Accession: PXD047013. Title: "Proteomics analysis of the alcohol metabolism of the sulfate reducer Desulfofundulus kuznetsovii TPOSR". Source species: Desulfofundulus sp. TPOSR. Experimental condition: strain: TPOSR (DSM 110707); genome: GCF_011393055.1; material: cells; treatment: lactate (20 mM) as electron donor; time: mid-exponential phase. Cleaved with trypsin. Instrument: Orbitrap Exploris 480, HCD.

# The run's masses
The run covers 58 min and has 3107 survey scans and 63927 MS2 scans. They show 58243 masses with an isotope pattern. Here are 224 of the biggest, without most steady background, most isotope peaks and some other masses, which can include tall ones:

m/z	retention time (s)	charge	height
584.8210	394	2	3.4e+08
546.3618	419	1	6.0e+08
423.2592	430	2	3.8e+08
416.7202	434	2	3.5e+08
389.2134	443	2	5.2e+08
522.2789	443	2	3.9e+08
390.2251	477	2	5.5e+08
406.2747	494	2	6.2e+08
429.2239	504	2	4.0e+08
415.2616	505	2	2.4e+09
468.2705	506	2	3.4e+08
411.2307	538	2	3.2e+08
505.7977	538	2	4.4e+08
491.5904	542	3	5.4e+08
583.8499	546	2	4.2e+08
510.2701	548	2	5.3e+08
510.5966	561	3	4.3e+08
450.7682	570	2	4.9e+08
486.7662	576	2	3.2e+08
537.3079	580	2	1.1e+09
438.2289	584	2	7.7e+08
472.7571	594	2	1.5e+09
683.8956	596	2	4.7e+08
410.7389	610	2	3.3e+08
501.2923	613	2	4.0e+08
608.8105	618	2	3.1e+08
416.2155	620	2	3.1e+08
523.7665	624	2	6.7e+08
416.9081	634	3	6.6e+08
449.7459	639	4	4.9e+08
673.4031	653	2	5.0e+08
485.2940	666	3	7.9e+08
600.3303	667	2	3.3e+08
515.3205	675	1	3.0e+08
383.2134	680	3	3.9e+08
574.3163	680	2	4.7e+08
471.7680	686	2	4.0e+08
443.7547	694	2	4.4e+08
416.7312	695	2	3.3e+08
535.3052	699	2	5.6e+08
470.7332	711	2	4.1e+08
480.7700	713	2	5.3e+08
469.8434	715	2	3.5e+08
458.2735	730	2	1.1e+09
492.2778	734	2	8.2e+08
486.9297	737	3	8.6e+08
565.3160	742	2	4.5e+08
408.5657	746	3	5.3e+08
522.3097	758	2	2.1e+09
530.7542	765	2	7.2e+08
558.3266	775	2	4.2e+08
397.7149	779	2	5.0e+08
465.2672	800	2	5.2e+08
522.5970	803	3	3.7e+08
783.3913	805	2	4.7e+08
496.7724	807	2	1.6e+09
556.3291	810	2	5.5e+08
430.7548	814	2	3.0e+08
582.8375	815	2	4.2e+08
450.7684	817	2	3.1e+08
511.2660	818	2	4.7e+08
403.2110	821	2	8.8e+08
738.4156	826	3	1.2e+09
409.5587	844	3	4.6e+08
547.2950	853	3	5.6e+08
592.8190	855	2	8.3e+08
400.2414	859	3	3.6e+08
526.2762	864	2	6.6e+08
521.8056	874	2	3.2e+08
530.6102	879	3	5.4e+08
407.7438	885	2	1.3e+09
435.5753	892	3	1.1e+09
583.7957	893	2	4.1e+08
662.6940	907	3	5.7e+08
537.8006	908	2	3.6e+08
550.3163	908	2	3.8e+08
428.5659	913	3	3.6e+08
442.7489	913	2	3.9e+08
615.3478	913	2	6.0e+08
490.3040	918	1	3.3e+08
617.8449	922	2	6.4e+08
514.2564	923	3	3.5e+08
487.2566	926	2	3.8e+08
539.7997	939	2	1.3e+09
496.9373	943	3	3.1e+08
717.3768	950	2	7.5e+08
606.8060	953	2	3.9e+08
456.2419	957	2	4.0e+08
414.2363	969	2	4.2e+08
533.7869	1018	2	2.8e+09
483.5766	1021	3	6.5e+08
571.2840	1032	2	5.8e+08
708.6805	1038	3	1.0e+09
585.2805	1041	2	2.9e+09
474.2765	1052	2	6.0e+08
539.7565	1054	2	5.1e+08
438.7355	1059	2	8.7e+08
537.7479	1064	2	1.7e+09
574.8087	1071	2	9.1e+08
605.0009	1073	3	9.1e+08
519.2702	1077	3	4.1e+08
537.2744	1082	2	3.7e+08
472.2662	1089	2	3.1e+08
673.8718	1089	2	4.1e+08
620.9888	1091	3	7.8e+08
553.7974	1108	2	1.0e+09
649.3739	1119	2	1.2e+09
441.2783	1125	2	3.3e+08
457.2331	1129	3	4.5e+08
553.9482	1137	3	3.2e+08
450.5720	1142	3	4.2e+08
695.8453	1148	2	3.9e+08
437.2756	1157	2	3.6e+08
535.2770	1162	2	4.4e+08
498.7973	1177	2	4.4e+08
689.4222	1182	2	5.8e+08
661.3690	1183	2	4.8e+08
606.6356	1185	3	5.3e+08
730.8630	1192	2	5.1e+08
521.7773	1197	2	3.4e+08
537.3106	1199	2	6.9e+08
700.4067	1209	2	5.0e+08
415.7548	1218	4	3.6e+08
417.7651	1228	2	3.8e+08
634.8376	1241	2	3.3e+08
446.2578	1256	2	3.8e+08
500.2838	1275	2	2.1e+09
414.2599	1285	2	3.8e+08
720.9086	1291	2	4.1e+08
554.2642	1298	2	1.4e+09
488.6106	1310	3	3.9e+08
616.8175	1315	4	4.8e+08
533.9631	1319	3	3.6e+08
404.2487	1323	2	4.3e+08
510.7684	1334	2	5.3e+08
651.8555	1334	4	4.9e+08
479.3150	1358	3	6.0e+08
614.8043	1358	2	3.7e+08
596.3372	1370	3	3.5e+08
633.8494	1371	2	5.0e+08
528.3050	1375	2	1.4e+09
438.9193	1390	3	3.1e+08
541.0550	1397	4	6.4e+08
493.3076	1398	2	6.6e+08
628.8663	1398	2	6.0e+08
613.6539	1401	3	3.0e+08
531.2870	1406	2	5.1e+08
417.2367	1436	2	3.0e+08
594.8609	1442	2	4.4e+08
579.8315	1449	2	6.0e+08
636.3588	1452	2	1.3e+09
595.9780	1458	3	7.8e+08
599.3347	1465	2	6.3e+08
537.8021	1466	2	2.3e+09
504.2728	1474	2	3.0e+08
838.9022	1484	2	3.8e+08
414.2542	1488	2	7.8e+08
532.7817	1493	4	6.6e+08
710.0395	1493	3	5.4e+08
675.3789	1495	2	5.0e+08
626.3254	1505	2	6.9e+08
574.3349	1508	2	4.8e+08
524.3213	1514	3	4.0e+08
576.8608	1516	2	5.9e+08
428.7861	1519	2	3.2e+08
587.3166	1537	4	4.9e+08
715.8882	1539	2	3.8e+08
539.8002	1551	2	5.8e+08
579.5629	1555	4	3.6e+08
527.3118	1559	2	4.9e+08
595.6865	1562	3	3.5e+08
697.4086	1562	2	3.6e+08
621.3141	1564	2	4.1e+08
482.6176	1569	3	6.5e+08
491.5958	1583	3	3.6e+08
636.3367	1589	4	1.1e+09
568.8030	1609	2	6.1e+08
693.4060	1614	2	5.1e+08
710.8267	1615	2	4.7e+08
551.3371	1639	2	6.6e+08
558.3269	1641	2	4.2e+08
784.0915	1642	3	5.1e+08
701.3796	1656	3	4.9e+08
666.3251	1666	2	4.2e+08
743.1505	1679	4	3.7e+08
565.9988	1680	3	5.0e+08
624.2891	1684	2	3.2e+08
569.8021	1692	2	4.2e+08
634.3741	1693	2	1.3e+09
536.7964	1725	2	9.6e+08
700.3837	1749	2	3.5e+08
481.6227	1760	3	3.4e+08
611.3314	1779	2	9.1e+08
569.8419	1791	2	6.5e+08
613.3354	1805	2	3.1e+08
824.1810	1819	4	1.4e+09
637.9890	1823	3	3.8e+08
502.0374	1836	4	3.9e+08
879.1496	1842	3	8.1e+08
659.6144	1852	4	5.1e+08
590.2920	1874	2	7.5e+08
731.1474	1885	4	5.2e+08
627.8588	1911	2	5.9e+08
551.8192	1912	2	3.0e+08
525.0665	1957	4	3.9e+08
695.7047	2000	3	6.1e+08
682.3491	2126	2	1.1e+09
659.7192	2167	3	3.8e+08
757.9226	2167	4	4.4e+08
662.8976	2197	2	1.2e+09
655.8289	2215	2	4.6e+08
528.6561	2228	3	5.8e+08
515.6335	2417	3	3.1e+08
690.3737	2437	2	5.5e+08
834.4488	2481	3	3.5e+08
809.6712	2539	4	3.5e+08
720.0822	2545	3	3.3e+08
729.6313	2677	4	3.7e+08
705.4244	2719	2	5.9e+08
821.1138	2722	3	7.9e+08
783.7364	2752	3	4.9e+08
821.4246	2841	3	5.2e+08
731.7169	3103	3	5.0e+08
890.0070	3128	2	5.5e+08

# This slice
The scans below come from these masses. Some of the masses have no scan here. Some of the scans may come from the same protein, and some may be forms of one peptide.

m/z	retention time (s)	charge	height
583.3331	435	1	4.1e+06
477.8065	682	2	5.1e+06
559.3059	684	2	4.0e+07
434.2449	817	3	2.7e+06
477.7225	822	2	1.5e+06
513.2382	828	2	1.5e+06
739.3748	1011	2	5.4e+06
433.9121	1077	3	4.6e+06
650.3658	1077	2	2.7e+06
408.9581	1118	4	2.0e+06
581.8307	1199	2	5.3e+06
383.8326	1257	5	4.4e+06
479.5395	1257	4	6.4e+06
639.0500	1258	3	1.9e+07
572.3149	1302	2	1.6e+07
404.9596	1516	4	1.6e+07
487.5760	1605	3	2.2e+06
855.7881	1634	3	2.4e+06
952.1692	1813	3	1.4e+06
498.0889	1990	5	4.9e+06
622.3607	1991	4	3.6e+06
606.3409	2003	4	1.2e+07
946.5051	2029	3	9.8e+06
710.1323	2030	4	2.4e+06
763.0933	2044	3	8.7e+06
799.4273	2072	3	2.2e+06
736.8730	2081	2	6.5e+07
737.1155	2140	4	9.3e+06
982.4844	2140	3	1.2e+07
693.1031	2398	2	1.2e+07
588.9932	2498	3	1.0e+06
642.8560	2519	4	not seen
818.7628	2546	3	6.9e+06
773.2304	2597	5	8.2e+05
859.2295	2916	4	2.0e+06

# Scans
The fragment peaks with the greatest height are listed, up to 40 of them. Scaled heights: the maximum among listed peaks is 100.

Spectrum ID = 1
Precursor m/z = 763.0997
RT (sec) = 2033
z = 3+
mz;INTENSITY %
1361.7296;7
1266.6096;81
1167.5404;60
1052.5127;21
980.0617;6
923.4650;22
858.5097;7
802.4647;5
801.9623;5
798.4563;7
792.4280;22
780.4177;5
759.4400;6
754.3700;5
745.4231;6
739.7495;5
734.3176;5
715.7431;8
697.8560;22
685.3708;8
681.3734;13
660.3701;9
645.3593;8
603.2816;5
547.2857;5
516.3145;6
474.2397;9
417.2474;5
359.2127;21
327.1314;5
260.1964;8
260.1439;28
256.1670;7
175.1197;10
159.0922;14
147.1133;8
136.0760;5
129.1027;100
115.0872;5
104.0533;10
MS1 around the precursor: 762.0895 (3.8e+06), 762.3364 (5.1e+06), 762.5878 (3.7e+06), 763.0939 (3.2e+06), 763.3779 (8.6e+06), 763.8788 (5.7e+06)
Assignments: 147.1133 = y(1) +K | 260.1964 = y(2) +L | 780.4177 = y(6) | 1361.7296 = y(11) | 681.3734 = y(11)++ | 745.4231 = y(12)++ +K | 801.9623 = y(13)++ +L | 858.5097 = y(14)++ +I | 980.0617 = y(16)++ +DK | 715.7431 = y(17)+++ +W | 685.3708 = b(6) | 798.4563 = b(7) +L | 129.1027 = y(1)-H2O | 115.0872 = a(2) | 136.0760 = imm. Y | 159.0922 = imm. W | 802.4647 = y(13)++ isotope
Peptide matches:
- AAWDKILKPIQDKYVEELK: good
Source protein: TRAP-type C4-dicarboxylate transport system, substrate-binding protein (SAMN02745219_00230, A0A1M6APT6, Desulfofundulus thermosubterraneus)
Apparently also in the isolation window: MKVDEMFEVIER/2 at m/z 763.37, with 175.1197 = y(1) | 260.1439 = b(2) | 359.2127 = b(3) | 417.2474 = y(3) | 474.2397 = b(4) | 516.3145 = y(4) | 603.2816 = b(5) | 645.3593 = y(5) | 792.4280 = y(6) | 923.4650 = y(7) | 1052.5127 = y(8) | 1167.5404 = y(9) | 1266.6096 = y(10)

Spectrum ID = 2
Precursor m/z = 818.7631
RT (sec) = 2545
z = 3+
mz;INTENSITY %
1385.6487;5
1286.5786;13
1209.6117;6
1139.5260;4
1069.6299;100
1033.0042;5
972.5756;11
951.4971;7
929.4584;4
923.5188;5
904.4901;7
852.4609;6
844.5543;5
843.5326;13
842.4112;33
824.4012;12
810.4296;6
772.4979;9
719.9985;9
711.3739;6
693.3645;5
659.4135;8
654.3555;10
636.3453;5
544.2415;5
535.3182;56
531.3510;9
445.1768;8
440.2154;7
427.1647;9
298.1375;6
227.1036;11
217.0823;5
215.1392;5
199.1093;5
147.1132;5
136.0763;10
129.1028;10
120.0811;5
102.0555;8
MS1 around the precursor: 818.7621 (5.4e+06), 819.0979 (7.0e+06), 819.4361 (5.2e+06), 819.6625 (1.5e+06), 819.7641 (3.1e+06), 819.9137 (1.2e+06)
Assignments: 147.1132 = y(1) +K | 531.3510 = y(5) | 659.4135 = y(6) +Q | 772.4979 = y(7) +L | 843.5326 = y(8) +A | 972.5756 = y(9) +E | 1069.6299 = y(10) +P | 535.3182 = y(10)++ | 711.3739 = b(8) | 842.4112 = b(9) +M | 1286.5786 = b(13) | 1385.6487 = b(14) +V | 129.1028 = y(1)-H2O | 440.2154 = b(5)-H2O | 693.3645 = b(8)-H2O | 824.4012 = b(9)-H2O | 1139.5260 = b(12)-H2O | 102.0555 = a(1) | 215.1392 = a(2) | 199.1093 = PE-CO internal | 217.0823 = SE internal | 227.1036 = PE internal | 445.1768 = PMSE internal | 544.2415 = PMSEV internal
Peptide matches:
- ELGASPVGMPMSEVPEALQTGIIK: good
Source protein: TRAP-type C4-dicarboxylate transport system, substrate-binding protein (SAMN02745219_00230, A0A1M6APT6, Desulfofundulus thermosubterraneus)

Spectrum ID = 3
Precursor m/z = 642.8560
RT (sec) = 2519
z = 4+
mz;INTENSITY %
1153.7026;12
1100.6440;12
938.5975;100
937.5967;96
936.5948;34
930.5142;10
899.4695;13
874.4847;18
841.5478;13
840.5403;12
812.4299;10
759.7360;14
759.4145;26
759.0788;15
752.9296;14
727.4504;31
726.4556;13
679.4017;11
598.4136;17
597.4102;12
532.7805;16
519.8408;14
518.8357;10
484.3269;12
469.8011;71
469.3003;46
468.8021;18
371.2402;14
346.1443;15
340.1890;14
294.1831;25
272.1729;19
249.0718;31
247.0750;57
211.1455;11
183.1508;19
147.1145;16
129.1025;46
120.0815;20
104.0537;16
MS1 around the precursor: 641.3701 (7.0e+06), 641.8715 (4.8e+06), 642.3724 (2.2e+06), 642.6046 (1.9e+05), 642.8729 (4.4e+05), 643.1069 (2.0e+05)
Assignments: 147.1145 = y(1) +K | 294.1831 = y(2) +F | 532.7805 = y(9)++ | 874.4847 = b(8) | 1100.6440 = b(10) +LI | 679.4017 = b(12)++ +KE | 752.9296 = b(13)++ +F | 759.0788 = b(20)+++ | 129.1025 = y(1)-H2O | 120.0815 = imm. F | 759.4145 = b(20)+++ isotope
Peptide matches:
- VASRVVFDLIKEFPPDAFKDFK: good
Source protein: TRAP-type C4-dicarboxylate transport system, substrate-binding protein (SAMN02745219_00230, A0A1M6APT6, Desulfofundulus thermosubterraneus)

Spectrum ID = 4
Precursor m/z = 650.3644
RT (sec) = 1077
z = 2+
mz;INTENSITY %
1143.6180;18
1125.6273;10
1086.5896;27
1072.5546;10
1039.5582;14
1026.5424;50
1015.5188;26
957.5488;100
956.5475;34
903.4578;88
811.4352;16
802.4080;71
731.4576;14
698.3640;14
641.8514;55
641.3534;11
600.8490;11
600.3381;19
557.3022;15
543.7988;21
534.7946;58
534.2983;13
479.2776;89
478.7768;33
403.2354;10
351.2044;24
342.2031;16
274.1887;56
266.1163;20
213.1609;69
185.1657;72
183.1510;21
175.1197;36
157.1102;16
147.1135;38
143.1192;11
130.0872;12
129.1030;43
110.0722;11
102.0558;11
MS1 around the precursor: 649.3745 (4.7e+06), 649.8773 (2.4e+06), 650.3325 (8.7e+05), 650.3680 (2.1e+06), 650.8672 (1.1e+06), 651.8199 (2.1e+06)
Assignments: 175.1197 = y(1) +R | 274.1887 = y(2) +V | 403.2354 = y(3) +E | 1015.5188 = y(8) | 1143.6180 = y(9) +K | 1026.5424 = b(8) | 1125.6273 = b(9) +V | 157.1102 = y(1)-H2O | 641.3534 = precursor-H2O++ | 641.8514 = precursor-NH3++ | 102.0558 = imm. E
Peptide matches:
- RKPWSLEEVR: firm
Source protein: SEC-C motif-containing protein (SAMN02745219_03519, A0A1M6MT38, Desulfofundulus thermosubterraneus)

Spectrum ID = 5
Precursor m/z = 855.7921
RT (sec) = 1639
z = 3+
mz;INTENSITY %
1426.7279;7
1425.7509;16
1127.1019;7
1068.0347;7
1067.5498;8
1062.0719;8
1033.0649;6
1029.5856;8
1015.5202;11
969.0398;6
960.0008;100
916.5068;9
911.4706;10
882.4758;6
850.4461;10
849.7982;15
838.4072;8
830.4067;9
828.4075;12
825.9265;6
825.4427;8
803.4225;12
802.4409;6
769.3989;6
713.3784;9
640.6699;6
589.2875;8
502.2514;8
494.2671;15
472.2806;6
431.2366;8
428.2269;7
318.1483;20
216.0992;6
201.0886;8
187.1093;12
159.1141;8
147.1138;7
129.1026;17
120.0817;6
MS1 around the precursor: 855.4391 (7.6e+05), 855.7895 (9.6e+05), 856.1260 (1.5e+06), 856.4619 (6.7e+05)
Assignments: 147.1138 = y(1) +K | 502.2514 = y(4) +PEE | 589.2875 = y(5) +S | 803.4225 = y(7) +TL | 916.5068 = y(8) +I | 1029.5856 = y(9) +I | 969.0398 = y(17)++ | 201.0886 = b(2) +EA | 825.4427 = b(14)++ | 129.1026 = y(1)-H2O | 849.7982 = precursor-H2O+++
Peptide matches:
- EALEWSKKEHGLQIITLSPEEK: good
Source protein: TRAP-type C4-dicarboxylate transport system, substrate-binding protein (SAMN02745219_00230, A0A1M6APT6, Desulfofundulus thermosubterraneus)

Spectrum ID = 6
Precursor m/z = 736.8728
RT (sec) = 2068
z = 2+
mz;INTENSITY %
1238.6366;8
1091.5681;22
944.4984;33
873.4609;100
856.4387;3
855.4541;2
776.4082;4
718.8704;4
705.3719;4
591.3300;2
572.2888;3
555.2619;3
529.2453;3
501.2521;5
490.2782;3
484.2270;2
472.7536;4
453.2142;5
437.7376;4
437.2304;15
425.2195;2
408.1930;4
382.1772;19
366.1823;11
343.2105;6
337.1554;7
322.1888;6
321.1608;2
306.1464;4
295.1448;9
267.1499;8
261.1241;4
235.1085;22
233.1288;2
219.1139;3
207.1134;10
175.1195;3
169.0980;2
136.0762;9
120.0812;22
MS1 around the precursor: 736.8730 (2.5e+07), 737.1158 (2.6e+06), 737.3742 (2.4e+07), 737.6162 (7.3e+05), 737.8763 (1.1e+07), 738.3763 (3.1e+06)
Assignments: 591.3300 = y(5) | 705.3719 = y(6) +N | 776.4082 = y(7) +A | 873.4609 = y(8) +P | 437.2304 = y(8)++ | 944.4984 = y(9) +A | 472.7536 = y(9)++ | 1091.5681 = y(10) +F | 1238.6366 = y(11) +F | 235.1085 = b(2) +YA | 382.1772 = b(3) +F | 529.2453 = b(4) +F | 855.4541 = y(8)-H2O | 856.4387 = y(8)-NH3 | 207.1134 = a(2) | 169.0980 = AP internal | 219.1139 = AF internal | 120.0812 = imm. F | 136.0762 = imm. Y
Peptide matches:
- YAFFAPANT(+27.99)FPAK: speculative
Source protein: TRAP-type C4-dicarboxylate transport system, substrate-binding protein (SAMN02745219_00230, A0A1M6APT6, Desulfofundulus thermosubterraneus), if the peptide is right

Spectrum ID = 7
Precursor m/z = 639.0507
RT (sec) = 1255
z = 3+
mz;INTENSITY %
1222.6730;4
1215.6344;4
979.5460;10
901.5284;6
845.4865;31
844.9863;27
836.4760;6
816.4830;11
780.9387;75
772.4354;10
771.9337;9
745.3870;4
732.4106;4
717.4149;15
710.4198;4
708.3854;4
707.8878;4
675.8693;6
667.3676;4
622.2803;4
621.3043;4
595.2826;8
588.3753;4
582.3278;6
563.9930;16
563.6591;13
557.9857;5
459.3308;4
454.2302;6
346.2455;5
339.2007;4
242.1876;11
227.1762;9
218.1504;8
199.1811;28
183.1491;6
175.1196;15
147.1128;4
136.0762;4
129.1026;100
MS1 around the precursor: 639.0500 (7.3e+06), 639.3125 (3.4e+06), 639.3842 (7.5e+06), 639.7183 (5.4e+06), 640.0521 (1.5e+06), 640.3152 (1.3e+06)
Assignments: 147.1128 = y(1) +K | 218.1504 = y(2) +A | 346.2455 = y(3) +K | 459.3308 = y(4) +L | 588.3753 = y(5) +E | 717.4149 = y(6) +E | 816.4830 = y(7) +V | 979.5460 = y(8) +Y | 1222.6730 = y(10) +DK | 675.8693 = y(11)++ +Q | 732.4106 = y(12)++ +I | 780.9387 = y(13)++ +P | 844.9863 = y(14)++ +K | 563.6591 = y(14)+++ | 901.5284 = y(15)++ +L | 227.1762 = b(2) +IL | 129.1026 = y(1)-H2O | 771.9337 = y(13)-H2O++ | 836.4760 = y(14)-NH3++ | 199.1811 = a(2) | 242.1876 = LK internal | 454.2302 = PIQD internal | 582.3278 = PIQDK internal | 745.3870 = PIQDKY internal | 136.0762 = imm. Y | 563.9930 = y(14)+++ isotope | 772.4354 = y(13)-H2O++ isotope | 845.4865 = y(14)++ isotope
Peptide matches:
- ILKPIQDKYVEELKAK: firm
Source protein: TRAP-type C4-dicarboxylate transport system, substrate-binding protein (SAMN02745219_00230, A0A1M6APT6, Desulfofundulus thermosubterraneus)

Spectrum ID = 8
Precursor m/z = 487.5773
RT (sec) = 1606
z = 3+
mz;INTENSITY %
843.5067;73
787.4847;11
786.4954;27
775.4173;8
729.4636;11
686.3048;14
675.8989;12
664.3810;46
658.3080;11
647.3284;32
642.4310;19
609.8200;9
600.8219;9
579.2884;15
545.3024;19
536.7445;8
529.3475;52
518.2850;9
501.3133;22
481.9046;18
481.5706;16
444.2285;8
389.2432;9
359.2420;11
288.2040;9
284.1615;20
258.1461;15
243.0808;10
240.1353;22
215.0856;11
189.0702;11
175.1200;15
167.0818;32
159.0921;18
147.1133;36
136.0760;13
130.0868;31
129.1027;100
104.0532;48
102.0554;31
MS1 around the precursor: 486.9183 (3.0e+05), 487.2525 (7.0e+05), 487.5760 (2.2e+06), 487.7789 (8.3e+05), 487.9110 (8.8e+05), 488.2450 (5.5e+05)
Assignments: 147.1133 = y(1) +K | 389.2432 = y(3) +LE | 518.2850 = y(4) +E | 647.3284 = y(5) +E | 775.4173 = y(6) +K | 545.3024 = y(8)++ +KW | 609.8200 = y(9)++ +E | 243.0808 = b(2) +(-17.03)-QM | 686.3048 = b(5) +EKW | 536.7445 = b(8)++ +KEE | 129.1027 = y(1)-H2O | 130.0868 = y(1)-NH3 | 258.1461 = y(2)-H2O | 600.8219 = y(9)-H2O++ | 215.0856 = a(2) | 658.3080 = a(5) | 481.5706 = precursor-H2O+++ | 481.9046 = precursor-NH3+++ | 444.2285 = EKW internal | 102.0554 = imm. E | 104.0532 = imm. M | 159.0921 = imm. W
Peptide matches:
- (-17.03)-QMEKWKEELEK: firm
Source protein: TRAP-type C4-dicarboxylate transport system, substrate-binding protein (SAMN02745219_00230, A0A1M6APT6, Desulfofundulus thermosubterraneus)

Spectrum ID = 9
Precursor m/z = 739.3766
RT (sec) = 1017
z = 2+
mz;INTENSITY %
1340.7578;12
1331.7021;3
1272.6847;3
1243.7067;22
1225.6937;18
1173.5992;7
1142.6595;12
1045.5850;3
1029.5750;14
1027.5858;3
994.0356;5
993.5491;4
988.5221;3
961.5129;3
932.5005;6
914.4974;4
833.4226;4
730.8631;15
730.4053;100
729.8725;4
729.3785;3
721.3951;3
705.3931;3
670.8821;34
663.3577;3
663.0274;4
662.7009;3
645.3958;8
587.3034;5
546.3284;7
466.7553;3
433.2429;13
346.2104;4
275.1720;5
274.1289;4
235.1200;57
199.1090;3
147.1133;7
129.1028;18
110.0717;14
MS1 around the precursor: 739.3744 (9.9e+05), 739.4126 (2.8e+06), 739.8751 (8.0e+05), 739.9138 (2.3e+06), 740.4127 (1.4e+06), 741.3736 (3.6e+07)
Assignments: 147.1133 = y(1) +K | 961.5129 = y(7) | 129.1028 = y(1)-H2O | 730.8631 = precursor-NH3++
Peptide matches:
- QMEKWKEELEK: tentative
Source protein: TRAP-type C4-dicarboxylate transport system, substrate-binding protein (SAMN02745219_00230, A0A1M6APT6, Desulfofundulus thermosubterraneus), if the peptide is right

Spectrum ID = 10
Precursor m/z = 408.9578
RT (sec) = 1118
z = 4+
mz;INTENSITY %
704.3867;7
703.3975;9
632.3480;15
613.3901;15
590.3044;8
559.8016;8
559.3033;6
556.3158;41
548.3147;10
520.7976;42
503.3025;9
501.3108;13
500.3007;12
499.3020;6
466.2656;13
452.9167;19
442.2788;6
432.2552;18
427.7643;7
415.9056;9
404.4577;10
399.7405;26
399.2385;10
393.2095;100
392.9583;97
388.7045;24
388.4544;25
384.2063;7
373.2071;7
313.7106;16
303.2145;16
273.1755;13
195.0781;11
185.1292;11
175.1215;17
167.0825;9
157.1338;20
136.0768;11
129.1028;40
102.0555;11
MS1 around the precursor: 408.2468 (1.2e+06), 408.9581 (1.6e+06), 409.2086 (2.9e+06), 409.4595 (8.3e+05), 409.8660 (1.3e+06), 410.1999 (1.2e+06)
Assignments: 175.1215 = y(1) +R | 303.2145 = y(2) +K | 432.2552 = y(3) +E | 273.1755 = y(4)++ +L | 466.2656 = y(7)++ +KEE | 559.3033 = y(8)++ +W | 373.2071 = y(8)+++ | 415.9056 = y(9)+++ +K | 393.2095 = y(6)-H2O++ | 195.0781 = b(2)-CH4SO | 392.9583 = precursor-CH4SO++++ | 404.4577 = precursor-H2O++++ | 102.0555 = imm. E | 559.8016 = y(8)++ isotope
Peptide matches:
- (-17.03)-QM(+15.99)EKWKEELEKR: firm
Source protein: TRAP-type C4-dicarboxylate transport system, substrate-binding protein (SAMN02745219_00230, A0A1M6APT6, Desulfofundulus thermosubterraneus)

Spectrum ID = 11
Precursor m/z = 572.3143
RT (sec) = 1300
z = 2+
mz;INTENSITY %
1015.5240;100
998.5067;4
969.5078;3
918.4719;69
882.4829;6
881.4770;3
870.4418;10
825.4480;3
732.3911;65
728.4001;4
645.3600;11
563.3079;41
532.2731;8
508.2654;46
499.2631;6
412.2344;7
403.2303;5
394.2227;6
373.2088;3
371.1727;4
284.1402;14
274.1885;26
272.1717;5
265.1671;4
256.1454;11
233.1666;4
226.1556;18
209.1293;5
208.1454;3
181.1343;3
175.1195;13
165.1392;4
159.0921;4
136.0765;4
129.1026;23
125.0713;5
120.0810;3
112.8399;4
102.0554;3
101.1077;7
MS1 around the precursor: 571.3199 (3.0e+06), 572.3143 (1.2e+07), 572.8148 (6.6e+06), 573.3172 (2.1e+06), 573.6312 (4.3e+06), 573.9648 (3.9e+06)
Against scan 4, the neutral mass is about 156.10 Da lighter. Recurring here: that scan's y(1), y(2), y(3) and y(8). Moved by the same mass: that scan's b(8) to 870.4418 (b(7) here), b(9) to 969.5078 (b(8) here).
Assignments: 175.1195 = y(1) +R | 274.1885 = y(2) +V | 403.2303 = y(3) +E | 532.2731 = y(4) +E | 645.3600 = y(5) +L | 732.3911 = y(6) +S | 918.4719 = y(7) +W | 1015.5240 = y(8) +P | 508.2654 = y(8)++ | 226.1556 = b(2) +KP | 412.2344 = b(3) +W | 499.2631 = b(4) +S | 870.4418 = b(7) +LEE | 969.5078 = b(8) +V | 998.5067 = y(8)-NH3 | 208.1454 = b(2)-H2O | 209.1293 = b(2)-NH3 | 394.2227 = b(3)-H2O | 101.1077 = a(1) | 563.3079 = precursor-H2O++ | 256.1454 = PW-CO internal | 284.1402 = PW internal | 371.1727 = PWS internal | 102.0554 = imm. E | 159.0921 = imm. W
Peptide matches:
- KPWSLEEVR: firm
Source protein: SEC-C motif-containing protein (SAMN02745219_03519, A0A1M6MT38, Desulfofundulus thermosubterraneus)

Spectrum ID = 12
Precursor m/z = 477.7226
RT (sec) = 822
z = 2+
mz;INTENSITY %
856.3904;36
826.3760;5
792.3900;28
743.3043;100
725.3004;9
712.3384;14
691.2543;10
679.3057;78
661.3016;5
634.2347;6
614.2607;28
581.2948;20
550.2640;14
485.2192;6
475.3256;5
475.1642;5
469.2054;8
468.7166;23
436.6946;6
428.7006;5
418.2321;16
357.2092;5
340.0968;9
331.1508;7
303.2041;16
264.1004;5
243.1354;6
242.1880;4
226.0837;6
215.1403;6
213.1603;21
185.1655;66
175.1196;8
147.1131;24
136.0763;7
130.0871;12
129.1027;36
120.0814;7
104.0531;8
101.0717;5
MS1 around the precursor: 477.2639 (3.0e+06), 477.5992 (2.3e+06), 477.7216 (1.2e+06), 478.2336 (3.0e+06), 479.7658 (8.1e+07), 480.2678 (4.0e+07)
Assignments: 147.1131 = y(1) +K | 303.2041 = y(3) +GV | 418.2321 = y(4) +D | 581.2948 = y(5) +Y | 712.3384 = y(6) +M | 826.3760 = y(7) +N | 129.1027 = y(1)-H2O | 130.0871 = y(1)-NH3 | 226.0837 = b(2)-NH3 | 634.2347 = b(5)-H2O | 691.2543 = b(6)-H2O | 101.0717 = a(1) | 468.7166 = precursor-H2O++ | 469.2054 = precursor-NH3++ | 104.0531 = imm. M | 136.0763 = imm. Y
Peptide matches:
- QNMYDGVK: firm
Source protein: TRAP-type C4-dicarboxylate transport system, substrate-binding protein (SAMN02745219_00230, A0A1M6APT6, Desulfofundulus thermosubterraneus)

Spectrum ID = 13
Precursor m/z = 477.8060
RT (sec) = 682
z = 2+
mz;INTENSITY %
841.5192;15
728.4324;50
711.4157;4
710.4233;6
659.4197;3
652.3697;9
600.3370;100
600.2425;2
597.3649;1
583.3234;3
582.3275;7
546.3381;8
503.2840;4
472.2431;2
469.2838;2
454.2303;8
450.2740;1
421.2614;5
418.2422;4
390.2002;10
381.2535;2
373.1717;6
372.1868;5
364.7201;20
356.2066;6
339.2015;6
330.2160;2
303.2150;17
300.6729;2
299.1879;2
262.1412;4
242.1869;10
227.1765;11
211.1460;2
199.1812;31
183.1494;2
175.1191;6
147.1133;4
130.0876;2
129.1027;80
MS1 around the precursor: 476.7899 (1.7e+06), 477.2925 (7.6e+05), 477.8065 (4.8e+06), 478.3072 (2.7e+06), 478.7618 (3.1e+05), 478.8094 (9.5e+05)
Compared with scan 7, this peptide measures about 960.53 Da lighter. The peaks in common include scan 7's b(2) and y(1). Shifted by that mass, divided by the ion's charge: scan 7's y(10) to 262.1412 (y(2) here), y(13)++ to 300.6729 (y(5)++ here), y(14)++ to 364.7201 (y(6)++ here), y(15)++ to 421.2614 (y(7)++ here).
Assignments: 147.1133 = y(1) +K | 262.1412 = y(2) +D | 390.2002 = y(3) +Q | 503.2840 = y(4) +I | 600.3370 = y(5) +P | 300.6729 = y(5)++ | 728.4324 = y(6) +K | 364.7201 = y(6)++ | 841.5192 = y(7) +L | 421.2614 = y(7)++ | 227.1765 = b(2) +IL | 129.1027 = y(1)-H2O | 130.0876 = y(1)-NH3 | 372.1868 = y(3)-H2O | 373.1717 = y(3)-NH3 | 582.3275 = y(5)-H2O | 710.4233 = y(6)-H2O | 356.2066 = y(6)-NH3++ | 199.1812 = a(2) | 183.1494 = PI-CO internal | 211.1460 = PI internal | 242.1869 = LK internal | 339.2015 = PIQ internal | 454.2303 = PIQD internal
Peptide matches:
- ILKPIQDK: firm
Source protein: TRAP-type C4-dicarboxylate transport system, substrate-binding protein (SAMN02745219_00230, A0A1M6APT6, Desulfofundulus thermosubterraneus)

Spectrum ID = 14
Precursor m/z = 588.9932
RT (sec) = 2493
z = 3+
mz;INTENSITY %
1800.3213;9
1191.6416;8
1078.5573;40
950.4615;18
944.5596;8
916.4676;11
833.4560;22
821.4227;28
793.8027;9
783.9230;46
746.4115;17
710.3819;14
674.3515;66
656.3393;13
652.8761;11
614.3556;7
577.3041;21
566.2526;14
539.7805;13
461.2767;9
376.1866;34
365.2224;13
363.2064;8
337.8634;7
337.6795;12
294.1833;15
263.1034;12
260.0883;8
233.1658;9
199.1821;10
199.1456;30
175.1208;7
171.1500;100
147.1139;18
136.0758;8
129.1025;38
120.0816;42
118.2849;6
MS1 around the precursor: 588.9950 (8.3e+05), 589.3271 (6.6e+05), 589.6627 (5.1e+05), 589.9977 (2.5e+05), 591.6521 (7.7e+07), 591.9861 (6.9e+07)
Assignments: 147.1139 = y(1) +K | 294.1833 = y(2) +F | 365.2224 = y(3) +A | 577.3041 = y(5) +PD | 674.3515 = y(6) +P | 337.6795 = y(6)++ | 821.4227 = y(7) +F | 950.4615 = y(8) +E | 1078.5573 = y(9) +K | 539.7805 = y(9)++ | 1191.6416 = y(10) +I | 652.8761 = y(11)++ +L | 710.3819 = y(12)++ +D | 783.9230 = y(13)++ +F | 833.4560 = y(14)++ +V | 199.1456 = b(2) +VV | 944.5596 = b(8) | 129.1025 = y(1)-H2O | 656.3393 = y(6)-H2O | 171.1500 = a(2) | 263.1034 = FD internal | 376.1866 = FDL internal | 120.0816 = imm. F
Peptide matches:
- VVFDLIKEFPPDAFK: firm
Source protein: TRAP-type C4-dicarboxylate transport system, substrate-binding protein (SAMN02745219_00230, A0A1M6APT6, Desulfofundulus thermosubterraneus)

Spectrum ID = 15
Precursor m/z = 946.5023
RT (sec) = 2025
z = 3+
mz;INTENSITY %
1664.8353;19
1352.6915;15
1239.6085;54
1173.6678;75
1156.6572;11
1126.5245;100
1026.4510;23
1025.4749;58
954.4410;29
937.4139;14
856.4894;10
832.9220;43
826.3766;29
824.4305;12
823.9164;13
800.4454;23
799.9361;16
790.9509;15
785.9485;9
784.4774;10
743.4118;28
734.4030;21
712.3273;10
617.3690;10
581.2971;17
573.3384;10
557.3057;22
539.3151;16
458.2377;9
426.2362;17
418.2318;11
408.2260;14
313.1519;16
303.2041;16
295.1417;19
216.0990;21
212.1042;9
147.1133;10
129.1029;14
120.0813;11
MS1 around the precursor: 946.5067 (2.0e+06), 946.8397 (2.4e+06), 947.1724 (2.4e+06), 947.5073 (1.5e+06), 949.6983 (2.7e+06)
Against scan 12, the neutral mass is about 1883.05 Da heavier. Shared peaks include scan 12's y(1), y(3), y(4), y(5) and y(7).
Assignments: 147.1133 = y(1) +K | 303.2041 = y(3) +GV | 418.2318 = y(4) +D | 581.2971 = y(5) +Y | 826.3766 = y(7) +NM | 954.4410 = y(8) +Q | 1025.4749 = y(9) +A | 1126.5245 = y(10) +T | 1239.6085 = y(11) +L | 1352.6915 = y(12) +L | 1664.8353 = y(16) | 832.9220 = y(16)++ | 216.0990 = b(2) +TN | 458.2377 = b(4) +NK | 557.3057 = b(5) +V | 784.4774 = b(7) +KV | 1173.6678 = b(10) +ELF | 743.4118 = b(14)++ | 856.4894 = b(16)++ +LL | 129.1029 = y(1)-H2O | 937.4139 = y(8)-NH3 | 823.9164 = y(16)-H2O++ | 734.4030 = b(14)-H2O++ | 790.9509 = b(15)-H2O++ | 212.1042 = PGG internal | 313.1519 = PGGT internal | 426.2362 = PGGTL internal | 120.0813 = imm. F
Peptide matches:
- TNNKVKVELFPGGTLLTAQNMYDGVK: firm
Source protein: TRAP-type C4-dicarboxylate transport system, substrate-binding protein (SAMN02745219_00230, A0A1M6APT6, Desulfofundulus thermosubterraneus)

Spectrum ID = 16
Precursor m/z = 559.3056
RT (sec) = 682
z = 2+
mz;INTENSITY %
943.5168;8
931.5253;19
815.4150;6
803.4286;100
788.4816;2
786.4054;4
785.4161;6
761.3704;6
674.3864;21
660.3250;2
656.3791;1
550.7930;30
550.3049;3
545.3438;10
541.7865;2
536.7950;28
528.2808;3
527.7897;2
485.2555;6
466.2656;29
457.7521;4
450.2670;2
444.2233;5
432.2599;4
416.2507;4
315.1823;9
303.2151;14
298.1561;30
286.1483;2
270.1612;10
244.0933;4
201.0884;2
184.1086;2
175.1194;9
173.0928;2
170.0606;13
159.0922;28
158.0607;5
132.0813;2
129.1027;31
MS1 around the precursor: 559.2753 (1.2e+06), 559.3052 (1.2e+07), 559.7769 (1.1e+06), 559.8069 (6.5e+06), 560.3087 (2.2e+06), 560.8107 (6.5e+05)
Compared with scan 10, this peptide measures about 515.21 Da lighter. Recurring here: scan 10's y(1), y(2), y(3) and y(7)++.
Assignments: 175.1194 = y(1) +R | 303.2151 = y(2) +K | 432.2599 = y(3) +E | 545.3438 = y(4) +L | 674.3864 = y(5) +E | 803.4286 = y(6) +E | 931.5253 = y(7) +K | 466.2656 = y(7)++ | 315.1823 = b(2) +WK | 444.2233 = b(3) +E | 656.3791 = y(5)-H2O | 785.4161 = y(6)-H2O | 786.4054 = y(6)-NH3 | 457.7521 = y(7)-NH3++ | 298.1561 = b(2)-NH3 | 550.3049 = precursor-H2O++ | 550.7930 = precursor-NH3++ | 159.0922 = imm. W
Peptide matches:
- WKEELEKR: firm
Source protein: TRAP-type C4-dicarboxylate transport system, substrate-binding protein (SAMN02745219_00230, A0A1M6APT6, Desulfofundulus thermosubterraneus)
Apparently also in the isolation window: AGDITEDPATK/2 at m/z 559.27, with 244.0933 = b(3) | 416.2507 = y(4) | 660.3250 = y(6) | 761.3704 = y(7)

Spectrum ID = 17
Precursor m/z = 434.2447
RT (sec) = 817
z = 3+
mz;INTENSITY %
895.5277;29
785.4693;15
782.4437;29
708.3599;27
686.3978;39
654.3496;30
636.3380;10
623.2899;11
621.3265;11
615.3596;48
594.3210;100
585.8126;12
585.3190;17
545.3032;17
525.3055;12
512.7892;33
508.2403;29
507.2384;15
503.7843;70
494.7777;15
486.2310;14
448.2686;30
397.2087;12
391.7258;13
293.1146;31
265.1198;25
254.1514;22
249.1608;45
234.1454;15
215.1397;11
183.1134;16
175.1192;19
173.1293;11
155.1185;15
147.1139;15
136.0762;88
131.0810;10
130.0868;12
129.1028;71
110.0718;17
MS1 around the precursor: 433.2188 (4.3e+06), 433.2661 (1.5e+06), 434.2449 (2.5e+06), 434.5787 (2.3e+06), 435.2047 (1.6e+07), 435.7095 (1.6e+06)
Assignments: 147.1139 = y(1) +K | 234.1454 = y(2) +S | 397.2087 = y(3) +Y | 525.3055 = y(4) +K | 654.3496 = y(5) +E | 782.4437 = y(6) +K | 391.7258 = y(6)++ | 895.5277 = y(7) +L | 448.2686 = y(7)++ | 512.7892 = y(8)++ +E | 594.3210 = y(9)++ +Y | 129.1028 = y(1)-H2O | 130.0868 = y(1)-NH3 | 254.1514 = y(4)-H2O++ | 636.3380 = y(5)-H2O | 503.7843 = y(8)-H2O++ | 585.3190 = y(9)-H2O++ | 585.8126 = y(9)-NH3++ | 249.1608 = a(2) | 265.1198 = YE-CO internal | 293.1146 = YE internal | 508.2403 = EKYS internal | 136.0762 = imm. Y
Peptide matches:
- LYELKEKYSK: firm
Source protein: TRAP-type C4-dicarboxylate transport system, substrate-binding protein (SAMN02745219_00230, A0A1M6APT6, Desulfofundulus thermosubterraneus)

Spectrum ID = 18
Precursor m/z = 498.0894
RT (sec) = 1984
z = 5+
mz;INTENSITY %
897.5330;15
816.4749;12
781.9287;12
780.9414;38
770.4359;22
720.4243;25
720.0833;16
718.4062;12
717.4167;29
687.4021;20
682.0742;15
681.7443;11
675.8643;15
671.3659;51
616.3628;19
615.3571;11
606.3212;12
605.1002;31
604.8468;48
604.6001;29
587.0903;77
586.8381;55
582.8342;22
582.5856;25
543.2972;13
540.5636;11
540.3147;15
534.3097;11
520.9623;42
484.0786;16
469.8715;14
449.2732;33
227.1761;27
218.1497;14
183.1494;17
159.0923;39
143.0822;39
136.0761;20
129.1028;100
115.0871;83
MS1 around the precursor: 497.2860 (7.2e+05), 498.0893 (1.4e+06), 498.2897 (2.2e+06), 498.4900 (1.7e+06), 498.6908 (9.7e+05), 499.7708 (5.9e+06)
Compared with scan 7, this peptide measures about 571.28 Da heavier. The peaks in common include that scan's y(2), y(6), y(7), y(11)++ and y(13)++.
Assignments: 218.1497 = y(2) +AK | 717.4167 = y(6) | 816.4749 = y(7) +V | 675.8643 = y(11)++ | 780.9414 = y(13)++ +PI | 520.9623 = y(13)+++ | 681.7443 = y(17)+++ | 720.0833 = y(18)+++ +D | 143.0822 = b(2) +AA | 129.1028 = y(1)-H2O | 115.0871 = a(2) | 136.0761 = imm. Y | 159.0923 = imm. W | 682.0742 = y(17)+++ isotope | 720.4243 = y(18)+++ isotope
Peptide matches:
- AAWDKILKPIQDKYVEELKAK: good
Source protein: TRAP-type C4-dicarboxylate transport system, substrate-binding protein (SAMN02745219_00230, A0A1M6APT6, Desulfofundulus thermosubterraneus)

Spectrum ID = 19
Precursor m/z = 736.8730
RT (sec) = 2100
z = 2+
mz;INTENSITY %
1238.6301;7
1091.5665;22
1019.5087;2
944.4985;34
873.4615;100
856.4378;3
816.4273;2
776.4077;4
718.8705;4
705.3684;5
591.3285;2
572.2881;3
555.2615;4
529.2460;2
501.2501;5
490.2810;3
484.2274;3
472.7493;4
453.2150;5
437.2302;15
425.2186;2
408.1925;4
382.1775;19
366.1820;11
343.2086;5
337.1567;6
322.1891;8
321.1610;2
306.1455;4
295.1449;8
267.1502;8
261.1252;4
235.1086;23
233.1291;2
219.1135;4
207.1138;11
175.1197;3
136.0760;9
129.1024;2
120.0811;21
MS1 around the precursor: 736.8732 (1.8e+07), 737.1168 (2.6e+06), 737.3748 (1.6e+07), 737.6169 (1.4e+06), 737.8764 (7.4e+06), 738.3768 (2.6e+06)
Assignments: 591.3285 = y(5) | 705.3684 = y(6) +N | 776.4077 = y(7) +A | 873.4615 = y(8) +P | 437.2302 = y(8)++ | 944.4985 = y(9) +A | 472.7493 = y(9)++ | 1091.5665 = y(10) +F | 1238.6301 = y(11) +F | 235.1086 = b(2) +YA | 382.1775 = b(3) +F | 529.2460 = b(4) +F | 129.1024 = y(1)-H2O | 856.4378 = y(8)-NH3 | 207.1138 = a(2) | 501.2501 = a(4) | 219.1135 = AF internal | 267.1502 = FF-CO internal | 295.1449 = FF internal | 366.1820 = AFF internal | 120.0811 = imm. F | 136.0760 = imm. Y
Peptide matches:
- YAFFAPANT(+27.99)FPAK: good
Source protein: TRAP-type C4-dicarboxylate transport system, substrate-binding protein (SAMN02745219_00230, A0A1M6APT6, Desulfofundulus thermosubterraneus)

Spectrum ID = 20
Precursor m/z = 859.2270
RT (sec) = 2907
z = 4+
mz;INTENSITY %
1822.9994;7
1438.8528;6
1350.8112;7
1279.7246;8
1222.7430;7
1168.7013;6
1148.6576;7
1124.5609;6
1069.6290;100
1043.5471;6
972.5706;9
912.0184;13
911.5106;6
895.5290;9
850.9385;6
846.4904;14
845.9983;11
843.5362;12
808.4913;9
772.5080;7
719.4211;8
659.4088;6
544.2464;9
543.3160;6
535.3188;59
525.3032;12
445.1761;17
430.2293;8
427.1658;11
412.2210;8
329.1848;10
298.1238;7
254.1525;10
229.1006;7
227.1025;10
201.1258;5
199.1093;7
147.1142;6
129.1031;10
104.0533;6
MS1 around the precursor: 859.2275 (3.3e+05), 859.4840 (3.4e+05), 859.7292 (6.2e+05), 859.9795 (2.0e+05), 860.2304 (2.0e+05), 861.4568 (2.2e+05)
Relative to scan 2, this peptide measures about 979.61 Da heavier. Shared peaks include scan 2's y(1), y(6), y(7), y(8), y(9), y(10) and y(10)++.
Assignments: 147.1142 = y(1) +K | 659.4088 = y(6) | 772.5080 = y(7) +L | 843.5362 = y(8) +A | 972.5706 = y(9) +E | 1069.6290 = y(10) +P | 535.3188 = y(10)++ | 1168.7013 = y(11) +V | 201.1258 = b(2) +IS | 329.1848 = b(4) +GA | 543.3160 = b(6) +LT | 1222.7430 = b(12) | 1350.8112 = b(14) +GA | 719.4211 = b(15)++ +S | 845.9983 = b(18)++ +PVG | 911.5106 = b(19)++ +M | 129.1031 = y(1)-H2O | 1279.7246 = y(12)-H2O | 525.3032 = b(6)-H2O | 808.4913 = b(17)-H2O++ | 199.1093 = TP internal | 227.1025 = PE internal | 229.1006 = MP internal | 254.1525 = PVG internal | 445.1761 = PMSE internal | 544.2464 = PMSEV internal | 104.0533 = imm. M
Peptide matches:
- ISGALTPVLKELGASPVGMPMSEVPEALQTGIIK: good
Source protein: TRAP-type C4-dicarboxylate transport system, substrate-binding protein (SAMN02745219_00230, A0A1M6APT6, Desulfofundulus thermosubterraneus)

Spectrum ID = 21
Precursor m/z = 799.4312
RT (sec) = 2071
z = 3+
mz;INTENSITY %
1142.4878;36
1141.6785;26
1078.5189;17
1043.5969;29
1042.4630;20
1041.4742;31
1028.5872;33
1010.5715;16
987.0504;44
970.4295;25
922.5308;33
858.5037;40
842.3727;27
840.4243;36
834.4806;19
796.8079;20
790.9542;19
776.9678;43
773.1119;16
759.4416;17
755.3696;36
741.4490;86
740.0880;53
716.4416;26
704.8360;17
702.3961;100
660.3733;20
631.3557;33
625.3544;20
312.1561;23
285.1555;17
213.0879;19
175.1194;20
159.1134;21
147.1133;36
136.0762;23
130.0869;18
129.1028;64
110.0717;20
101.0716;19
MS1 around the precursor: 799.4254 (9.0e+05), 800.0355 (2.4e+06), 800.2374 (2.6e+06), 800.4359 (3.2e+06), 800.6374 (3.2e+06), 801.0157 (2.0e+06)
Assignments: 147.1133 = y(1) +K | 842.3727 = y(7) | 970.4295 = y(8) +Q | 1041.4742 = y(9) +A | 716.4416 = b(6) | 1028.5872 = b(10) | 1141.6785 = b(11) +L | 129.1028 = y(1)-H2O | 130.0869 = y(1)-NH3 | 1078.5189 = y(10)-CH4SO | 755.3696 = y(14)-NH3++ | 1010.5715 = b(10)-H2O | 101.0716 = imm. Q | 136.0762 = imm. Y
Peptide matches:
- VKVELFPGGTLLTAQNM(+15.99)YDGVK: good
Source protein: TRAP-type C4-dicarboxylate transport system, substrate-binding protein (SAMN02745219_00230, A0A1M6APT6, Desulfofundulus thermosubterraneus)

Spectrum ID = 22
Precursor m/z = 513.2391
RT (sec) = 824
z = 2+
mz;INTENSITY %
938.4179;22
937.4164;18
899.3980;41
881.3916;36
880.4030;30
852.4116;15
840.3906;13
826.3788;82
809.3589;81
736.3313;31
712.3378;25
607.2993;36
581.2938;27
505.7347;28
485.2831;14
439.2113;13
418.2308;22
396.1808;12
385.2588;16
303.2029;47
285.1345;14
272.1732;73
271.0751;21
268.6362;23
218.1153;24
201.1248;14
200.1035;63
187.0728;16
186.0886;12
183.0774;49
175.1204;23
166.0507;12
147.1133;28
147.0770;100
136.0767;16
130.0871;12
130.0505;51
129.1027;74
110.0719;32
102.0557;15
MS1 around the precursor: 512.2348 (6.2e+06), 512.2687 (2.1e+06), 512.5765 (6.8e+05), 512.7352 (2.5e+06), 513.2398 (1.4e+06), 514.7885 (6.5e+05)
Compared with scan 12, the neutral mass is about 71.03 Da heavier. Recurring here: scan 12's y(1), y(3), y(4), y(5), y(6) and y(7).
Assignments: 147.1133 = y(1) +K | 303.2029 = y(3) +GV | 418.2308 = y(4) +D | 581.2938 = y(5) +Y | 712.3378 = y(6) +M | 826.3788 = y(7) +N | 200.1035 = b(2) +AQ | 129.1027 = y(1)-H2O | 130.0871 = y(1)-NH3 | 809.3589 = y(7)-NH3 | 937.4164 = y(8)-NH3 | 183.0774 = b(2)-NH3 | 136.0767 = imm. Y
Peptide matches:
- AQNMYDGVK: firm
Source protein: TRAP-type C4-dicarboxylate transport system, substrate-binding protein (SAMN02745219_00230, A0A1M6APT6, Desulfofundulus thermosubterraneus)

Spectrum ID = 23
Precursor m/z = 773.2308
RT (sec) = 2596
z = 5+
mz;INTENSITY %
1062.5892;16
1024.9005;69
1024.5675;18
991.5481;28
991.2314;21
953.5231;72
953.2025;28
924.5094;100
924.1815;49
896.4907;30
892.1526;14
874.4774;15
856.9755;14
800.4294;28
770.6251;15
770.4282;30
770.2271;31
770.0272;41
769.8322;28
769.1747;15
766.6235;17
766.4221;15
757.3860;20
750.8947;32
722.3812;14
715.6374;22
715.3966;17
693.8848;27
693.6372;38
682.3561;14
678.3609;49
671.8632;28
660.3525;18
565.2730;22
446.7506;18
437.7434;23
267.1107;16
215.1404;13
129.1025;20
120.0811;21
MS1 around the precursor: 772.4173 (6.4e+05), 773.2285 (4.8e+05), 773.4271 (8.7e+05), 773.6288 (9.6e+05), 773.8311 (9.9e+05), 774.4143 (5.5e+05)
Assignments: 924.1815 = y(23)+++ | 1024.5675 = y(26)+++ +TLS | 267.1107 = b(2) +EH | 565.2730 = b(5) +GLQ | 678.3609 = b(6) +I | 446.7506 = b(8)++ +IT | 129.1025 = y(1)-H2O | 660.3525 = b(6)-H2O | 874.4774 = b(8)-H2O | 437.7434 = b(8)-H2O++ | 769.8322 = precursor-NH3^5 | 770.0272 = precursor-NH3^5 isotope | 770.2271 = precursor-NH3^5 2nd isotope | 770.4282 = precursor-NH3^5 3rd isotope | 924.5094 = y(23)+++ isotope
Peptide matches:
- EHGLQIITLSPEEKAAWDKILKPIQDKYVEELK: tentative
Source protein: TRAP-type C4-dicarboxylate transport system, substrate-binding protein (SAMN02745219_00230, A0A1M6APT6, Desulfofundulus thermosubterraneus), if the peptide is right

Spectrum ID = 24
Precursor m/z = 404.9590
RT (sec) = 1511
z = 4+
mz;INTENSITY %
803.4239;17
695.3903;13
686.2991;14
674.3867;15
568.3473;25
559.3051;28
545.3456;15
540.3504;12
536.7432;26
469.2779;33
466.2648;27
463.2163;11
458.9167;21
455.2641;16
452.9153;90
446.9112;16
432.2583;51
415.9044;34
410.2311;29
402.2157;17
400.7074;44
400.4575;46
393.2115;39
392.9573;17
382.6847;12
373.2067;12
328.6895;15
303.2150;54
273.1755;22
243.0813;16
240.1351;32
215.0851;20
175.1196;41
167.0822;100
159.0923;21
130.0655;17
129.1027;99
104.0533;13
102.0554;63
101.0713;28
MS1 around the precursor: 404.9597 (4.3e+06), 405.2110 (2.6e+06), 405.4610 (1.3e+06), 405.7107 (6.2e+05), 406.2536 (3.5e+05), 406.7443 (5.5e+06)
Compared with scan 10, this peptide measures about 16.00 Da lighter. Recurring here: that scan's y(1), y(2), y(3), y(4)++, y(7)++, y(8)++, y(8)+++ and y(9)+++.
Assignments: 175.1196 = y(1) +R | 303.2150 = y(2) +K | 432.2583 = y(3) +E | 545.3456 = y(4) +L | 273.1755 = y(4)++ | 674.3867 = y(5) +E | 803.4239 = y(6) +E | 402.2157 = y(6)++ | 466.2648 = y(7)++ +K | 559.3051 = y(8)++ +W | 373.2067 = y(8)+++ | 415.9044 = y(9)+++ +K | 458.9167 = y(10)+++ +E | 243.0813 = b(2) +(-17.03)-QM | 686.2991 = b(5) +EKW | 536.7432 = b(8)++ +KEE | 328.6895 = y(5)-H2O++ | 393.2115 = y(6)-H2O++ | 463.2163 = b(7)-H2O++ | 215.0851 = a(2) | 400.4575 = precursor-H2O++++ | 400.7074 = precursor-NH3++++ | 101.0713 = imm. Q | 102.0554 = imm. E | 104.0533 = imm. M | 159.0923 = imm. W
Peptide matches:
- (-17.03)-QMEKWKEELEKR: firm
Source protein: TRAP-type C4-dicarboxylate transport system, substrate-binding protein (SAMN02745219_00230, A0A1M6APT6, Desulfofundulus thermosubterraneus)

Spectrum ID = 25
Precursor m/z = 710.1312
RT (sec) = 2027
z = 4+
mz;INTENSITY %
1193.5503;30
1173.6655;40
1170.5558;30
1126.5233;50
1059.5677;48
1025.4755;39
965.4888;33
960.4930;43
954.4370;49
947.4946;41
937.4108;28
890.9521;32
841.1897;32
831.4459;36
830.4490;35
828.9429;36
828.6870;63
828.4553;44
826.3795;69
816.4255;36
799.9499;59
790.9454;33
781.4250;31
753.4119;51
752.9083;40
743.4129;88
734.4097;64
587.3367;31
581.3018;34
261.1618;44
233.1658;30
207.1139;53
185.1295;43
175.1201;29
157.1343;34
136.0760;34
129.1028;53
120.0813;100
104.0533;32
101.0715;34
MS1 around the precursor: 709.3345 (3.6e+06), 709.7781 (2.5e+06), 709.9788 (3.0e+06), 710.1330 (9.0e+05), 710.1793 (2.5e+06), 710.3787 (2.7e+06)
The same neutral mass as scan 15, at another charge and at about the same time. The peaks in common include scan 15's b(10), b(14)++, y(7), y(8), y(9) and y(10).
Assignments: 826.3795 = y(7) | 954.4370 = y(8) +Q | 1025.4755 = y(9) +A | 1126.5233 = y(10) +T | 1173.6655 = b(10) | 587.3367 = b(10)++ | 743.4129 = b(14)++ | 799.9499 = b(15)++ +L | 129.1028 = y(1)-H2O | 937.4108 = y(8)-NH3 | 734.4097 = b(14)-H2O++ | 790.9454 = b(15)-H2O++ | 233.1658 = LF-CO internal | 261.1618 = LF internal | 101.0715 = imm. Q | 104.0533 = imm. M | 120.0813 = imm. F | 136.0760 = imm. Y
Peptide matches:
- TNNKVKVELFPGGTLLTAQNMYDGVK: good
Source protein: TRAP-type C4-dicarboxylate transport system, substrate-binding protein (SAMN02745219_00230, A0A1M6APT6, Desulfofundulus thermosubterraneus)

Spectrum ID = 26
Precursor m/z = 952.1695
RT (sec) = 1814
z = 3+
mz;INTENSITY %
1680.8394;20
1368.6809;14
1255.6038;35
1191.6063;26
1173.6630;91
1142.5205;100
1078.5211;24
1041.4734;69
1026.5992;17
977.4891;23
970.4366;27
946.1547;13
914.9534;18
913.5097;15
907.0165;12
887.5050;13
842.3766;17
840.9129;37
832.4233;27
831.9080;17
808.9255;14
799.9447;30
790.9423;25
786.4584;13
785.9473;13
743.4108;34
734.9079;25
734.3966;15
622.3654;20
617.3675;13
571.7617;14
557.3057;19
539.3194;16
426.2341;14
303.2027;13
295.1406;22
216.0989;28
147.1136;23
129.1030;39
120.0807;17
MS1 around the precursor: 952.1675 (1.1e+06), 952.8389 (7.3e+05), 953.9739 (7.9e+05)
Assignments: 147.1136 = y(1) +K | 303.2027 = y(3) +GV | 842.3766 = y(7) | 970.4366 = y(8) +Q | 1041.4734 = y(9) +A | 1142.5205 = y(10) +T | 571.7617 = y(10)++ | 1255.6038 = y(11) +L | 1368.6809 = y(12) +L | 1680.8394 = y(16) | 840.9129 = y(16)++ | 216.0989 = b(2) +TN | 557.3057 = b(5) +NKV | 913.5097 = b(8) +KVE | 1026.5992 = b(9) +L | 1173.6630 = b(10) +F | 743.4108 = b(14)++ | 799.9447 = b(15)++ +L | 907.0165 = b(17)++ +LT | 129.1030 = y(1)-H2O | 1078.5211 = y(10)-CH4SO | 1191.6063 = y(11)-CH4SO | 808.9255 = y(16)-CH4SO++ | 831.9080 = y(16)-H2O++ | 734.3966 = b(14)-H2O++ | 790.9423 = b(15)-H2O++ | 946.1547 = precursor-NH3+++ | 426.2341 = PGGTL internal | 539.3194 = PGGTLL internal | 120.0807 = imm. F
Peptide matches:
- TNNKVKVELFPGGTLLTAQNM(+15.99)YDGVK as its M+1 isotope: firm
Source protein: TRAP-type C4-dicarboxylate transport system, substrate-binding protein (SAMN02745219_00230, A0A1M6APT6, Desulfofundulus thermosubterraneus)

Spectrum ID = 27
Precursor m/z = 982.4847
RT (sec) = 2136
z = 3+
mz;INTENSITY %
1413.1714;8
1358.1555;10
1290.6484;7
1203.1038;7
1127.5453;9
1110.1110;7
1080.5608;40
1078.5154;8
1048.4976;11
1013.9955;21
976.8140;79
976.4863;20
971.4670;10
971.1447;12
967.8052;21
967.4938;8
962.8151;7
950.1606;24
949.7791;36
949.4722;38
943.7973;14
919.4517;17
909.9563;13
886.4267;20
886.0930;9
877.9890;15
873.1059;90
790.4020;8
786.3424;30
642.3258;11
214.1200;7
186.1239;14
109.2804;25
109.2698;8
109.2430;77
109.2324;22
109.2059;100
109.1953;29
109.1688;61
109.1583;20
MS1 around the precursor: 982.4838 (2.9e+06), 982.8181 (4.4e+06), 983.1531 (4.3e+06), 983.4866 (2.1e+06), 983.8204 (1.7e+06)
Assignments: 790.4020 = y(7) | 919.4517 = y(8) +E | 1048.4976 = y(9) +E | 1290.6484 = y(11) +LE | 909.9563 = y(15)++ | 1080.5608 = y(18)++ +VLE | 873.1059 = y(22)+++ | 214.1200 = b(2) +NV | 786.3424 = b(7) | 1127.5453 = b(10) +VLE | 642.3258 = b(11)++ +R | 949.4722 = b(16)++ | 1013.9955 = b(17)++ +E | 1078.5154 = b(18)++ +E | 1358.1555 = y(23)-NH3++ | 186.1239 = a(2) | 976.4863 = precursor-H2O+++ | 976.8140 = precursor-NH3+++
Peptide matches:
- NVDGREDVLERLQMLEEERTNETAV: good
Source protein: SEC-C motif-containing protein (SAMN02745219_03519, A0A1M6MT38, Desulfofundulus thermosubterraneus)

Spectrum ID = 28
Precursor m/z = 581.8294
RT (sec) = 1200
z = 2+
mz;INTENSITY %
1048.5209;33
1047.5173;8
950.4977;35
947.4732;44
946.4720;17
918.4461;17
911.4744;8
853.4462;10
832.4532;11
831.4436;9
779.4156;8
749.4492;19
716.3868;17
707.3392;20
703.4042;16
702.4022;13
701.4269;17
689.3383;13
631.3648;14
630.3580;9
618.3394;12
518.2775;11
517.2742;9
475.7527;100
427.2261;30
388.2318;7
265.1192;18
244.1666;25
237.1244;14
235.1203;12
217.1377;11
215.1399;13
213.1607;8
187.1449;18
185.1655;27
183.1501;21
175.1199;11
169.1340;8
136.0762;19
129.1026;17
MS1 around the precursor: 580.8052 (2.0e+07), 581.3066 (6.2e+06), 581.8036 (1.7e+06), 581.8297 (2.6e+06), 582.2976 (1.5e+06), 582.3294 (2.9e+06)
Assignments: nothing assigned
Peptide matches: no peptide assigned

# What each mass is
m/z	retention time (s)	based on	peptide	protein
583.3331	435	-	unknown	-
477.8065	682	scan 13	ILKPIQDK	TRAP-type C4-dicarboxylate transport system, substrate-binding protein (A0A1M6APT6)
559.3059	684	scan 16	WKEELEKR	TRAP-type C4-dicarboxylate transport system, substrate-binding protein (A0A1M6APT6)
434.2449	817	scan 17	LYELKEKYSK	TRAP-type C4-dicarboxylate transport system, substrate-binding protein (A0A1M6APT6)
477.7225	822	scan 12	QNMYDGVK	TRAP-type C4-dicarboxylate transport system, substrate-binding protein (A0A1M6APT6)
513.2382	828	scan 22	AQNMYDGVK	TRAP-type C4-dicarboxylate transport system, substrate-binding protein (A0A1M6APT6)
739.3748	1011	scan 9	QMEKWKEELEK (uncertain)	TRAP-type C4-dicarboxylate transport system, substrate-binding protein (A0A1M6APT6), if the peptide is right
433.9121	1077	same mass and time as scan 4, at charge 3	RKPWSLEEVR	SEC-C motif-containing protein (A0A1M6MT38)
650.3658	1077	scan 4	RKPWSLEEVR	SEC-C motif-containing protein (A0A1M6MT38)
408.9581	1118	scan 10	(-17.03)-QM(+15.99)EKWKEELEKR	TRAP-type C4-dicarboxylate transport system, substrate-binding protein (A0A1M6APT6)
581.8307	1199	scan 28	unknown	-
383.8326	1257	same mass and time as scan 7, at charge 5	ILKPIQDKYVEELKAK	TRAP-type C4-dicarboxylate transport system, substrate-binding protein (A0A1M6APT6)
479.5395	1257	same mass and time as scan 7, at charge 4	ILKPIQDKYVEELKAK	TRAP-type C4-dicarboxylate transport system, substrate-binding protein (A0A1M6APT6)
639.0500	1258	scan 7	ILKPIQDKYVEELKAK	TRAP-type C4-dicarboxylate transport system, substrate-binding protein (A0A1M6APT6)
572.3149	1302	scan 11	KPWSLEEVR	SEC-C motif-containing protein (A0A1M6MT38)
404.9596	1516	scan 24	(-17.03)-QMEKWKEELEKR	TRAP-type C4-dicarboxylate transport system, substrate-binding protein (A0A1M6APT6)
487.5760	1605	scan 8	(-17.03)-QMEKWKEELEK	TRAP-type C4-dicarboxylate transport system, substrate-binding protein (A0A1M6APT6)
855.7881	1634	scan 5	EALEWSKKEHGLQIITLSPEEK	TRAP-type C4-dicarboxylate transport system, substrate-binding protein (A0A1M6APT6)
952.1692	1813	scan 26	TNNKVKVELFPGGTLLTAQNM(+15.99)YDGVK as its M+1 isotope	TRAP-type C4-dicarboxylate transport system, substrate-binding protein (A0A1M6APT6)
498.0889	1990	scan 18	AAWDKILKPIQDKYVEELKAK	TRAP-type C4-dicarboxylate transport system, substrate-binding protein (A0A1M6APT6)
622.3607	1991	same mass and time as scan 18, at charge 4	AAWDKILKPIQDKYVEELKAK	TRAP-type C4-dicarboxylate transport system, substrate-binding protein (A0A1M6APT6)
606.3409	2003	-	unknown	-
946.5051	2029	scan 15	TNNKVKVELFPGGTLLTAQNMYDGVK	TRAP-type C4-dicarboxylate transport system, substrate-binding protein (A0A1M6APT6)
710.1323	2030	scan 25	TNNKVKVELFPGGTLLTAQNMYDGVK	TRAP-type C4-dicarboxylate transport system, substrate-binding protein (A0A1M6APT6)
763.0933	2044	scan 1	AAWDKILKPIQDKYVEELK	TRAP-type C4-dicarboxylate transport system, substrate-binding protein (A0A1M6APT6)
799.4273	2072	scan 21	VKVELFPGGTLLTAQNM(+15.99)YDGVK	TRAP-type C4-dicarboxylate transport system, substrate-binding protein (A0A1M6APT6)
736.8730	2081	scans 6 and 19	YAFFAPANT(+27.99)FPAK	TRAP-type C4-dicarboxylate transport system, substrate-binding protein (A0A1M6APT6)
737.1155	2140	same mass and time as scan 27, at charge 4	NVDGREDVLERLQMLEEERTNETAV	SEC-C motif-containing protein (A0A1M6MT38)
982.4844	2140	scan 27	NVDGREDVLERLQMLEEERTNETAV	SEC-C motif-containing protein (A0A1M6MT38)
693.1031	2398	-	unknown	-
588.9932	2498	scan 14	VVFDLIKEFPPDAFK	TRAP-type C4-dicarboxylate transport system, substrate-binding protein (A0A1M6APT6)
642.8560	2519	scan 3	VASRVVFDLIKEFPPDAFKDFK	TRAP-type C4-dicarboxylate transport system, substrate-binding protein (A0A1M6APT6)
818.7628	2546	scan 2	ELGASPVGMPMSEVPEALQTGIIK	TRAP-type C4-dicarboxylate transport system, substrate-binding protein (A0A1M6APT6)
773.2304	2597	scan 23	EHGLQIITLSPEEKAAWDKILKPIQDKYVEELK (uncertain)	TRAP-type C4-dicarboxylate transport system, substrate-binding protein (A0A1M6APT6), if the peptide is right
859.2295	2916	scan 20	ISGALTPVLKELGASPVGMPMSEVPEALQTGIIK	TRAP-type C4-dicarboxylate transport system, substrate-binding protein (A0A1M6APT6)

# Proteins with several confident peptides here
- Scans 1, 2, 3, 5, 7, 8, 10, 12, 13, 14, 15, 16, 17, 18, 19, 20, 21, 22, 24, 25 and 26: 18 peptides of TRAP-type C4-dicarboxylate transport system, substrate-binding protein (SAMN02745219_00230, A0A1M6APT6, Desulfofundulus thermosubterraneus). These scans cover residues 47-97, 132-153, 184-217, 289-331 and 342-351 of its 352 residues. Scans 6, 9 and 23 may belong here too.
- Scans 4, 11 and 27: 3 peptides of SEC-C motif-containing protein (SAMN02745219_03519, A0A1M6MT38, Desulfofundulus thermosubterraneus). These scans cover residues 28-37 and 283-307 of its 307 residues.